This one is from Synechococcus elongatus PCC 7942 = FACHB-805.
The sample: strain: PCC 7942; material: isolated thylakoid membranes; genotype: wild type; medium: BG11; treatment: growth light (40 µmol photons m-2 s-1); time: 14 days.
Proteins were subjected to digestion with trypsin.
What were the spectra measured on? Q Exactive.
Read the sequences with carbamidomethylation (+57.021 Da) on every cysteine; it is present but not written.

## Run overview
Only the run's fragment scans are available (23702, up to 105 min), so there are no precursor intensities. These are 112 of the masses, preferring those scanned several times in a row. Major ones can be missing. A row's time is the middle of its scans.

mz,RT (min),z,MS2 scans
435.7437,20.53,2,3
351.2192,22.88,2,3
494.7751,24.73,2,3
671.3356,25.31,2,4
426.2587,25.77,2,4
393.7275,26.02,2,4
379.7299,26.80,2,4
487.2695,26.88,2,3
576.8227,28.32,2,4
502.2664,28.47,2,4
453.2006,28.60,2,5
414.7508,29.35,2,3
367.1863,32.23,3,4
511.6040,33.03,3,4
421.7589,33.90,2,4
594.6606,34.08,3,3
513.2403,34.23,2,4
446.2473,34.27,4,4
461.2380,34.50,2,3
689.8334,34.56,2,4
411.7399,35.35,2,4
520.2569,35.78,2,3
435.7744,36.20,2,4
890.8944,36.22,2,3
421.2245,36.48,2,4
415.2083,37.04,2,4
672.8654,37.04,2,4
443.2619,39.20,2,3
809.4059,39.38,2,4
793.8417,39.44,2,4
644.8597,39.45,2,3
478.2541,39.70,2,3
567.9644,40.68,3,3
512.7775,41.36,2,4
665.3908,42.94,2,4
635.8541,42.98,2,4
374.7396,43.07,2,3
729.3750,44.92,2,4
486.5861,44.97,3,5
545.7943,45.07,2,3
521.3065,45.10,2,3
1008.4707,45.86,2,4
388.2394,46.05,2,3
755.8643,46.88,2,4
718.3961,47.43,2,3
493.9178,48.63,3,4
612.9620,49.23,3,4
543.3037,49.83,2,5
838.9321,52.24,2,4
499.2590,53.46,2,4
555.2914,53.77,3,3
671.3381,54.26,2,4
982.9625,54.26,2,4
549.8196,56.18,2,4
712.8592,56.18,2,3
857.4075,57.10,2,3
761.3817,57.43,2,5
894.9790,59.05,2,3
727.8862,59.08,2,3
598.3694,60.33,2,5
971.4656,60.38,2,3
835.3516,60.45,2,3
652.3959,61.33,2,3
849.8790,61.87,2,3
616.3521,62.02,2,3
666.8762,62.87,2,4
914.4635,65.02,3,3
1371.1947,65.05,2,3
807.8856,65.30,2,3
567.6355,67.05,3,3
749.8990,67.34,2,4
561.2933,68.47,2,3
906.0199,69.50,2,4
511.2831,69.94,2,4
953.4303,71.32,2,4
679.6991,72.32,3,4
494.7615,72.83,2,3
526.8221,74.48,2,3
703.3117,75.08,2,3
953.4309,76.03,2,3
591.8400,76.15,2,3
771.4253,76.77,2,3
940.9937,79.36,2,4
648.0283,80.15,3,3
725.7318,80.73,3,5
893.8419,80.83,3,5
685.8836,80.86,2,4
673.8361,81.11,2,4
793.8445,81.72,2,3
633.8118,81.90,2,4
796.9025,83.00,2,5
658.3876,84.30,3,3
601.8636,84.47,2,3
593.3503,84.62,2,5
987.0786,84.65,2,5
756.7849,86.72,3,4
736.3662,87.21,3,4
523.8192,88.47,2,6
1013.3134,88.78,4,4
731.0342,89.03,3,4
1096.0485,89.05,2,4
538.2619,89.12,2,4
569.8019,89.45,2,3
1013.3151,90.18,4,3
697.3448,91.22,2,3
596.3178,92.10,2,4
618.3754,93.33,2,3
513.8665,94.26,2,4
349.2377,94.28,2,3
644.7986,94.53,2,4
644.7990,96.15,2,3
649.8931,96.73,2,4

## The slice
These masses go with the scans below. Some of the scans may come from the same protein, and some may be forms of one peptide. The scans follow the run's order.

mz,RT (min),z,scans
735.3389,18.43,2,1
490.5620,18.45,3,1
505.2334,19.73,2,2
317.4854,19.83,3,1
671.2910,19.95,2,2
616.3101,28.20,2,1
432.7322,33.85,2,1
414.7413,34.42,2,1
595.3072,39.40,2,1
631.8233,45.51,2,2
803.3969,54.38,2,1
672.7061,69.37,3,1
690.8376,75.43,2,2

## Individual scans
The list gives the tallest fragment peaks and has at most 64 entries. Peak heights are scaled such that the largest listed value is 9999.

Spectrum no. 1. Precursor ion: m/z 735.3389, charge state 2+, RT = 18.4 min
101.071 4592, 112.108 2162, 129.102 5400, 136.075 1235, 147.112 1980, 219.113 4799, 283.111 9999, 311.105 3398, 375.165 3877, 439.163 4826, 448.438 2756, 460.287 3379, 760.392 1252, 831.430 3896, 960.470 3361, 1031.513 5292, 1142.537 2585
Ranked matches:
* M[Oxidation]YQAEANADQGKK, near certain, 99%
From: Ssl1498 family light-harvesting-like protein (Synpcc7942_0577, Q31QR0)
Matched peaks:
  101.071 imm Q
  129.102 y1-H2O
  136.075 imm Y
  147.112 y1
  283.111 a2
  311.105 b2
  375.165 b3-CH4SO
  439.163 b3
  460.287 y4
  760.392 y7
  831.430 y8
  960.470 y9
  1031.513 y10
  1142.537 y11-NH3

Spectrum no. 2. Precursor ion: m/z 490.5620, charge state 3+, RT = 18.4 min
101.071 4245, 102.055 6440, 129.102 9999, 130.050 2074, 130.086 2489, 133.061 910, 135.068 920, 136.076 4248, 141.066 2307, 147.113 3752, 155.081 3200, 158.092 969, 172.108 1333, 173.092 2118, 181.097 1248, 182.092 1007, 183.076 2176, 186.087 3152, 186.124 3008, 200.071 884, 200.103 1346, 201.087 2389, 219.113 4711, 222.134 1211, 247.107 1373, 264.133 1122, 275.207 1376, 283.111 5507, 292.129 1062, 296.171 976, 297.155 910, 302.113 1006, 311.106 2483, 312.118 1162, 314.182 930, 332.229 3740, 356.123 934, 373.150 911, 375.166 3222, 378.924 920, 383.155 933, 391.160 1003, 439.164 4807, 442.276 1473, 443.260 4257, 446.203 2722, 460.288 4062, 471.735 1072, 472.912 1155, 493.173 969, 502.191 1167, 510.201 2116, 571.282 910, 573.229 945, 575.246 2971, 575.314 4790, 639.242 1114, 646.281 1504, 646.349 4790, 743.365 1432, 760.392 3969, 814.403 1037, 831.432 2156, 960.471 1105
The same neutral mass as scan 1, in a different charge state and at about the same time. Recurring here: scan 1's b2, b3, y1, y4, y7, y8 and y9.
Ranked matches:
* M[Oxidation]YQAEANADQGKK, near certain, 99%
From: Ssl1498 family light-harvesting-like protein (Synpcc7942_0577, Q31QR0)
Matched peaks:
  101.071 imm Q
  102.055 imm E
  129.102 y1-H2O
  130.086 y1-NH3
  136.076 imm Y
  147.113 y1
  158.092 int AN-CO
  172.108 int QA-CO
  173.092 int AE-CO
  183.076 int AE-H2O
  186.087 int AN
  186.124 int GK
  200.103 int QA
  201.087 int AE
  222.134 y4-NH3++
  247.107 b2-CH4SO
  264.133 int YQ-CO
  275.207 y2
  283.111 a2
  292.129 int YQ
  311.106 b2
  314.182 int QGK
  332.229 y3
  375.166 b3-CH4SO
  439.164 b3
  442.276 y4-H2O
  443.260 y4-NH3
  446.203 b4-CH4SO
  460.288 y4
  471.735 y9-H2O++
  493.173 b4-NH3
  510.201 b4
  571.282 y11-H2O++
  575.246 b5-CH4SO
  575.314 y5
  639.242 b5
  646.281 b6-CH4SO
  646.349 y6
  743.365 y7-NH3
  760.392 y7
  814.403 y8-NH3
  831.432 y8
  960.471 y9

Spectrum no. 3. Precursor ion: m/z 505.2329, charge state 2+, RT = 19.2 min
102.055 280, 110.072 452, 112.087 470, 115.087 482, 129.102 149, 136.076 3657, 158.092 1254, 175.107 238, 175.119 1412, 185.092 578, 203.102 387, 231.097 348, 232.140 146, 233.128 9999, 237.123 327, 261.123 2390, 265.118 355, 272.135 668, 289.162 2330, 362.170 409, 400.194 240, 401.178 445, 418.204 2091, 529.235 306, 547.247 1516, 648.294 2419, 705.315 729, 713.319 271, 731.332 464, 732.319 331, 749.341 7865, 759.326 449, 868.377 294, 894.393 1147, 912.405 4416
Ranked matches:
* PYTTEEGGR, near certain, 99%
From: Ssl1498 family light-harvesting-like protein (Synpcc7942_0577, Q31QR0)
Matched peaks:
  102.055 imm E
  112.087 imm R-NH3
  136.076 imm Y
  158.092 y1-NH3
  175.107 int TT-CO
  175.119 y1
  185.092 int TT-H2O
  203.102 int TT
  231.097 int TE
  232.140 y2
  233.128 a2
  261.123 b2
  265.118 y5-H2O++
  272.135 y3-NH3
  289.162 y3
  362.170 b3
  400.194 y4-H2O
  401.178 y4-NH3
  418.204 y4
  529.235 y5-H2O
  547.247 y5
  648.294 y6
  731.332 y7-H2O
  732.319 y7-NH3
  749.341 y7
  894.393 y8-H2O
  912.405 y8

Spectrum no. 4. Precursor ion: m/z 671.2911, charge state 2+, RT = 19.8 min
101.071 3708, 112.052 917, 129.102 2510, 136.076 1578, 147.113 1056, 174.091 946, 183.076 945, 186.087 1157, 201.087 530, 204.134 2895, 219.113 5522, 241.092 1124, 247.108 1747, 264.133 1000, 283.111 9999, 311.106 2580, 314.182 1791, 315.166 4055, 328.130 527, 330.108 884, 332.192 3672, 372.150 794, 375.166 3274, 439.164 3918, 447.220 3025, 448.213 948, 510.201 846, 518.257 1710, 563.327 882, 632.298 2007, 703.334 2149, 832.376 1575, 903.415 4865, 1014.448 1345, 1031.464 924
Relative to scan 1, this peptide measures about 128.10 Da lighter. The peaks in common include scan 1's b2, b3 and y1. Shifted by that mass: that scan's y4 to 332.192 (y3 here), y7 to 632.298 (y6 here), y8 to 703.334 (y7 here), y9 to 832.376 (y8 here), y10 to 903.415 (y9 here).
Ranked matches:
* M[Oxidation]YQAEANADQGK, near certain, 99%
From: Ssl1498 family light-harvesting-like protein (Synpcc7942_0577, Q31QR0)
Matched peaks:
  101.071 imm Q
  129.102 y1-H2O
  136.076 imm Y
  147.113 y1
  183.076 int AE-H2O
  186.087 int AN
  201.087 int AE
  204.134 y2
  247.108 b2-CH4SO
  283.111 a2
  311.106 b2
  314.182 y3-H2O
  315.166 y3-NH3
  332.192 y3
  372.150 int ANAD
  375.166 b3-CH4SO
  439.164 b3
  447.220 y4
  510.201 b4
  518.257 y5
  632.298 y6
  703.334 y7
  832.376 y8
  903.415 y9
  1014.448 y10-NH3

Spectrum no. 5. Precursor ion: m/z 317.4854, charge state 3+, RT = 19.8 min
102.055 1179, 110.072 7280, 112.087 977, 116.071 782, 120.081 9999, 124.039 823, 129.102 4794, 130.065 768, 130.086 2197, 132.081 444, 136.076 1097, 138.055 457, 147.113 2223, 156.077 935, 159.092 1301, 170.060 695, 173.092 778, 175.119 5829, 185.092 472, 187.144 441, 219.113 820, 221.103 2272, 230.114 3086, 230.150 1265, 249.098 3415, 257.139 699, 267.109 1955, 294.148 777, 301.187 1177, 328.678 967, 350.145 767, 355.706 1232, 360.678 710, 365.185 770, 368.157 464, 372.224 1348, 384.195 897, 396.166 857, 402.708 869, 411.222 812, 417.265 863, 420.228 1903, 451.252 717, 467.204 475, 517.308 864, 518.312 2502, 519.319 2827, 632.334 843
Ranked matches:
* TEHFAAM[Oxidation]K, very likely, 85%
From: Adenosylhomocysteinase (ahcY, Q31QL9)
Matched peaks:
  102.055 imm E
  110.072 imm H
  120.081 imm F
  129.102 y1-H2O
  130.086 y1-NH3
  147.113 y1
  230.150 y2-CH4SO
  294.148 y2
  301.187 y3-CH4SO
  328.678 y6-CH4SO++
  350.145 b3-H2O
  360.678 y6++
  365.185 y3
  368.157 b3
  372.224 y4-CH4SO

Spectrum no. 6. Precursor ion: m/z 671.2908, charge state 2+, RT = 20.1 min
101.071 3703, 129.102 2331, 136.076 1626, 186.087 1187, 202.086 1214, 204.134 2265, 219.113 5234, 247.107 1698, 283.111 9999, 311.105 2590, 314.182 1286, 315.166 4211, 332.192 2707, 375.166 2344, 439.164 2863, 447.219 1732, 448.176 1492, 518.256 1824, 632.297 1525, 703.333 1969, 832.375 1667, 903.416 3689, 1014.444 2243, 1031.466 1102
Same precursor as scan 4 and at about the same time. Shared peaks include scan 4's y2, y3, y4, y5, y6, y7, y8 and y9.
Ranked matches:
* M[Oxidation]YQAEANADQGK, near certain, 99%
From: Ssl1498 family light-harvesting-like protein (Synpcc7942_0577, Q31QR0)
Matched peaks:
  101.071 imm Q
  129.102 y1-H2O
  136.076 imm Y
  186.087 int AN
  204.134 y2
  247.107 b2-CH4SO
  283.111 a2
  311.105 b2
  314.182 y3-H2O
  315.166 y3-NH3
  332.192 y3
  375.166 b3-CH4SO
  439.164 b3
  447.219 y4
  518.256 y5
  632.297 y6
  703.333 y7
  832.375 y8
  903.416 y9
  1014.444 y10-NH3
  1031.466 y10

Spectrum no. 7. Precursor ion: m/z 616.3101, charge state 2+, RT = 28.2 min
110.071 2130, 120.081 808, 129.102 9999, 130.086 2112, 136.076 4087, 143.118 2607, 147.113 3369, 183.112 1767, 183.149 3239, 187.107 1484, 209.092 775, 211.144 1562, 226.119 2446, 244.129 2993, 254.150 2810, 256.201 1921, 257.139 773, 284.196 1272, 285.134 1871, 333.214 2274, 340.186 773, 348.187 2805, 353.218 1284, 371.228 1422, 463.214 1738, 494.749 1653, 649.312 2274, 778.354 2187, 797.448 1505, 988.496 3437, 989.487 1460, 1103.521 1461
Ranked matches:
* KDPLESVDSGGK, near certain, 99%
From: Mg-protoporphyrin IX chelatase (Synpcc7942_0583, Q31QQ4)
Matched peaks:
  129.102 y1-H2O
  130.086 y1-NH3
  147.113 y1
  187.107 y2-NH3
  226.119 b2-H2O
  244.129 b2
  340.186 int PLE
  348.187 y4
  463.214 y5
  494.749 y10++
  649.312 y7
  778.354 y8
  988.496 y10
  1103.521 y11

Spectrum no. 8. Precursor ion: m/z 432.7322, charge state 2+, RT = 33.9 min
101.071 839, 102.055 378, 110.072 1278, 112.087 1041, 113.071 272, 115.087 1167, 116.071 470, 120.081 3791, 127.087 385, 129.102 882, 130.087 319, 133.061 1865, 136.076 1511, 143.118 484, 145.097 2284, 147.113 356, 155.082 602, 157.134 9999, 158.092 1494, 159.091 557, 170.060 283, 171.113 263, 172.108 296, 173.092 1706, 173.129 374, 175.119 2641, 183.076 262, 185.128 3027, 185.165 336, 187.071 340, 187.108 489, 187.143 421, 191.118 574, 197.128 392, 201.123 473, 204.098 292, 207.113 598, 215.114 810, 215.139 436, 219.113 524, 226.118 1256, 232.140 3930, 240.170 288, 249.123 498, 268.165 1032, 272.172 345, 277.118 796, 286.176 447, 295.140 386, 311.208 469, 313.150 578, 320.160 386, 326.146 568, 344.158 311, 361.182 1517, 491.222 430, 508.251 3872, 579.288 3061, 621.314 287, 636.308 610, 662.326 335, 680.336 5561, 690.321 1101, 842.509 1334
Ranked matches:
* ALTAFEGR, near certain, 99%
From: Mg-protoporphyrin IX chelatase (Synpcc7942_0583, Q31QQ4)
Matched peaks:
  102.055 imm E
  112.087 imm R-NH3
  120.081 imm F
  145.097 int TA-CO
  155.082 int TA-H2O
  157.134 a2
  158.092 y1-NH3
  173.092 int TA
  175.119 y1
  185.128 b2
  187.071 int EG
  187.143 int LT-CO
  191.118 int AF-CO
  197.128 int LT-H2O
  215.114 y2-NH3
  215.139 int LT
  219.113 int AF
  232.140 y2
  249.123 int FE-CO
  268.165 b3-H2O
  277.118 int FE
  286.176 b3
  320.160 int TAF
  344.158 y3-NH3
  361.182 y3
  491.222 y4-NH3
  508.251 y4
  579.288 y5
  662.326 y6-H2O
  680.336 y6

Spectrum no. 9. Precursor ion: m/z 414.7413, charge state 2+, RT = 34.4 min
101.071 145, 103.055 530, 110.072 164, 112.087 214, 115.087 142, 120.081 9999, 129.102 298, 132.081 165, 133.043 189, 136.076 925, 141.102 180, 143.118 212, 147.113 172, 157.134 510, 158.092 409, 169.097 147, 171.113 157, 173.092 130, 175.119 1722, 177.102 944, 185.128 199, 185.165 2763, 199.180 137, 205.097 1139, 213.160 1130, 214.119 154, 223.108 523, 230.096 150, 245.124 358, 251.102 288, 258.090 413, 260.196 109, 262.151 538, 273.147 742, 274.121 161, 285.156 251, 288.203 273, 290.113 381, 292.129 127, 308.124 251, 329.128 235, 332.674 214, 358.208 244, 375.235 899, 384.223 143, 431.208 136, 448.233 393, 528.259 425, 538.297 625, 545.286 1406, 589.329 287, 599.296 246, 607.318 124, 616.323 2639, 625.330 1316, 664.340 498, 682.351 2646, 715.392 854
Ranked matches:
* IVAPCLR, near certain, 99%
From: Mg-protoporphyrin IX chelatase (Synpcc7942_0583, Q31QQ4)
Matched peaks:
  112.087 imm R-NH3
  133.043 imm C(cam)
  158.092 y1-NH3
  175.119 y1
  185.165 a2
  213.160 b2
  273.147 y4++
  288.203 y2
  329.128 int APC
  431.208 y3-NH3
  448.233 y3
  528.259 y4-NH3
  545.286 y4
  599.296 y5-NH3
  616.323 y5
  715.392 y6
Apparently also in the isolation window: FGSYLSR (2+, m/z 415.21): b2 205.097, y2 262.151, b3 292.129, y3 375.235, y4 538.297, y5 625.330, y6 682.351

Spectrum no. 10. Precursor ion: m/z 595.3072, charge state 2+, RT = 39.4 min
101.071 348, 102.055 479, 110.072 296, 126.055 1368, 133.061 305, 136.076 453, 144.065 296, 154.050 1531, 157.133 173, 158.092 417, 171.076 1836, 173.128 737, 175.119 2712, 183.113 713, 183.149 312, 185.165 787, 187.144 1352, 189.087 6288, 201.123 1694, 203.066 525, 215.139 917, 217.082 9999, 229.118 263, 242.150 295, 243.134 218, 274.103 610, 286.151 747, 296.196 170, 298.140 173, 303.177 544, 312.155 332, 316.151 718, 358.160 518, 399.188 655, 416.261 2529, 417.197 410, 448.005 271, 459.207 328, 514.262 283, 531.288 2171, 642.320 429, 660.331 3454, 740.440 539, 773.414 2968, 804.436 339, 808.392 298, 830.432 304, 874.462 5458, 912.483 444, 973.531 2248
Ranked matches:
* SEVTLEDIQR, near certain, 99%
From: Mg-protoporphyrin IX chelatase (Synpcc7942_0583, Q31QQ4)
Matched peaks:
  101.071 imm Q
  102.055 imm E
  158.092 y1-NH3
  173.128 int VT-CO
  175.119 y1
  183.113 int VT-H2O
  187.144 int TL-CO
  189.087 a2
  201.123 int VT
  215.139 int TL
  217.082 b2
  229.118 int EV
  242.150 int IQ
  243.134 int LE
  286.151 y2-NH3
  298.140 b3-H2O
  303.177 y2
  316.151 b3
  358.160 int LED
  399.188 b4-H2O
  416.261 y3
  417.197 b4
  459.207 int TLED
  514.262 y4-NH3
  531.288 y4
  642.320 y5-H2O
  660.331 y5
  773.414 y6
  874.462 y7
  973.531 y8

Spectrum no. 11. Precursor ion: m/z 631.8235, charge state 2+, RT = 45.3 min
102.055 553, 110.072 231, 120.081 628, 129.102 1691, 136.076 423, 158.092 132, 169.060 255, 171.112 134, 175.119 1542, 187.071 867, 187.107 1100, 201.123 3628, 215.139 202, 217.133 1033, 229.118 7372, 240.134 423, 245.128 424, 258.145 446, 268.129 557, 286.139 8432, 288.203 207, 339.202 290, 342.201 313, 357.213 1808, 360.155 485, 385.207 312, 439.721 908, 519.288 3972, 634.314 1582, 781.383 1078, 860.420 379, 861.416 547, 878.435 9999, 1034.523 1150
Ranked matches: unassigned

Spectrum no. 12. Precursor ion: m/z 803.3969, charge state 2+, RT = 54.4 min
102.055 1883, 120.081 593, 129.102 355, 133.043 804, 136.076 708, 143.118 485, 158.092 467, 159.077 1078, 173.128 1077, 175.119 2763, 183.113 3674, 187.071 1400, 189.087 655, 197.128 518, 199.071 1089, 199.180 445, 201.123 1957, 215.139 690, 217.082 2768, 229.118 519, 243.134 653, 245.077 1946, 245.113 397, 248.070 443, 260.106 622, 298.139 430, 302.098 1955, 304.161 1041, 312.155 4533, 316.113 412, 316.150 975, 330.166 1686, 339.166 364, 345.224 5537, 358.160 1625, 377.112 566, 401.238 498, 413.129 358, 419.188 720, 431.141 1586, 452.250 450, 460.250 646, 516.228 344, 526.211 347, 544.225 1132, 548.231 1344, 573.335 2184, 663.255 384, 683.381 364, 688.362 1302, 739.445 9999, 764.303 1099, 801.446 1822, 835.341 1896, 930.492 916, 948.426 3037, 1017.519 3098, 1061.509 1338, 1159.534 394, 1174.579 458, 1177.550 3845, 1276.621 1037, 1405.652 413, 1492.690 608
Ranked matches:
* ISEVCSELDIDGLR, near certain, 99%
From: Mg-protoporphyrin IX chelatase (Synpcc7942_0583, Q31QQ4)
Matched peaks:
  102.055 imm E
  133.043 imm C(cam)
  158.092 y1-NH3
  173.128 a2
  175.119 y1
  183.113 b2-H2O
  189.087 int SE-CO
  199.071 int SE-H2O
  201.123 b2
  215.139 int EL-CO
  217.082 int SE
  229.118 int EV
  243.134 int EL
  248.070 int CS
  260.106 int VC
  298.139 int SEV-H2O
  312.155 b3-H2O
  316.150 int SEV
  330.166 b3
  345.224 y3
  358.160 int ELD
  377.112 int CSE
  460.250 y4
  573.335 y5
  688.362 y6
  801.446 y7
  930.492 y8
  1017.519 y9
  1159.534 y10-H2O
  1177.550 y10
  1276.621 y11
  1405.652 y12
  1492.690 y13

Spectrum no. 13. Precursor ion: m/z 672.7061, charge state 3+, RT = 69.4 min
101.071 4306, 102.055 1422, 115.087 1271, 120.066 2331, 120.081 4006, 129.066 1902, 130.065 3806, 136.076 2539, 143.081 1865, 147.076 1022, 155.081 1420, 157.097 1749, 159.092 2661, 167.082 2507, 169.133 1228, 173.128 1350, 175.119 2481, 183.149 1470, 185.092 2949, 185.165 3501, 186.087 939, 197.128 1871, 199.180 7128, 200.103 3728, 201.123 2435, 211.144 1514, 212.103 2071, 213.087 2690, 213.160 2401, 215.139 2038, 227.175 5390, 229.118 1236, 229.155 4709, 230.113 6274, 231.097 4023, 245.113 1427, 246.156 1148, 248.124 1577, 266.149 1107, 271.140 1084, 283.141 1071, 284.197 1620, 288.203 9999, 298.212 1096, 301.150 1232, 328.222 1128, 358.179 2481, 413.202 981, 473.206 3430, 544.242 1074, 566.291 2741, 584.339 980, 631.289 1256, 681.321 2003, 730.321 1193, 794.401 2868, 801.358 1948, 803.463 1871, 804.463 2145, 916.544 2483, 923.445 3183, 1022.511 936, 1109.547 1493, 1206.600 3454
Ranked matches:
* IVAAQTLLPSVELDYDLR, near certain, 99%
From: Mg-protoporphyrin IX chelatase (Synpcc7942_0583, Q31QQ4)
Matched peaks:
  101.071 imm Q
  102.055 imm E
  136.076 imm Y
  175.119 y1
  185.165 a2
  213.160 b2
  271.140 int AAQ
  283.141 int AQT-H2O
  284.197 b3
  288.203 y2
  301.150 int AQT
  328.222 int TLL
  413.202 int PSVE
  566.291 y4
  584.339 b6
  681.321 y5
  794.401 y6
  923.445 y7
  1022.511 y8
  1109.547 y9
  1206.600 y10

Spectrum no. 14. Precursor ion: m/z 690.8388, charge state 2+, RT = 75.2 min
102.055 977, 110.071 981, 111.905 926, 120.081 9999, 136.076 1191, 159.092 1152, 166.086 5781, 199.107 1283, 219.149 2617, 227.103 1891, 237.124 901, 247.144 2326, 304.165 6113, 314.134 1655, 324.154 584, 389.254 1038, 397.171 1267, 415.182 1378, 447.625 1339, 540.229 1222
Ranked matches:
* VFGLPEPTDTSAF, near certain, 99%
From: Mg-protoporphyrin IX chelatase (Synpcc7942_0583, Q31QQ4)
Matched peaks:
  102.055 imm E
  120.081 imm F
  166.086 y1
  199.107 int PT
  219.149 a2
  227.103 int PE
  237.124 y2
  247.144 b2
  304.165 b3
  314.134 int PTD
  324.154 y3
  415.182 int PTDT
  540.229 y5

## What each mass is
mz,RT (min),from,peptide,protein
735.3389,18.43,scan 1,M[Oxidation]YQAEANADQGKK,Ssl1498 family light-harvesting-like protein (Q31QR0)
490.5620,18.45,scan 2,M[Oxidation]YQAEANADQGKK,Ssl1498 family light-harvesting-like protein (Q31QR0)
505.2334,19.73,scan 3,PYTTEEGGR,Ssl1498 family light-harvesting-like protein (Q31QR0)
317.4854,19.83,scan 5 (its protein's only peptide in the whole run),TEHFAAM[Oxidation]K,ahcY (rests on one peptide)
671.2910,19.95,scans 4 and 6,M[Oxidation]YQAEANADQGK,Ssl1498 family light-harvesting-like protein (Q31QR0)
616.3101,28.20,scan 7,KDPLESVDSGGK,Mg-protoporphyrin IX chelatase (Q31QQ4)
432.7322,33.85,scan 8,ALTAFEGR,Mg-protoporphyrin IX chelatase (Q31QQ4)
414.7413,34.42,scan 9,IVAPCLR,Mg-protoporphyrin IX chelatase (Q31QQ4)
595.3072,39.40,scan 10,SEVTLEDIQR,Mg-protoporphyrin IX chelatase (Q31QQ4)
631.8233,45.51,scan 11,unknown,-
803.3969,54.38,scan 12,ISEVCSELDIDGLR,Mg-protoporphyrin IX chelatase (Q31QQ4)
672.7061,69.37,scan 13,IVAAQTLLPSVELDYDLR,Mg-protoporphyrin IX chelatase (Q31QQ4)
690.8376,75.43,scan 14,VFGLPEPTDTSAF,Mg-protoporphyrin IX chelatase (Q31QQ4)

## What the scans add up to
- Scans 1, 2, 3, 4 and 6: 3 peptides of Ssl1498 family light-harvesting-like protein (Synpcc7942_0577, Q31QR0). These scans cover residues 2-10 and 20-32 of its 56 residues.
- Scans 7, 8, 9, 10, 12, 13 and 14: 7 peptides of Mg-protoporphyrin IX chelatase (Synpcc7942_0583, Q31QQ4). These scans cover residues 256-273, 276-289, 300-324, 329-340 and 348-360 of its 364 residues.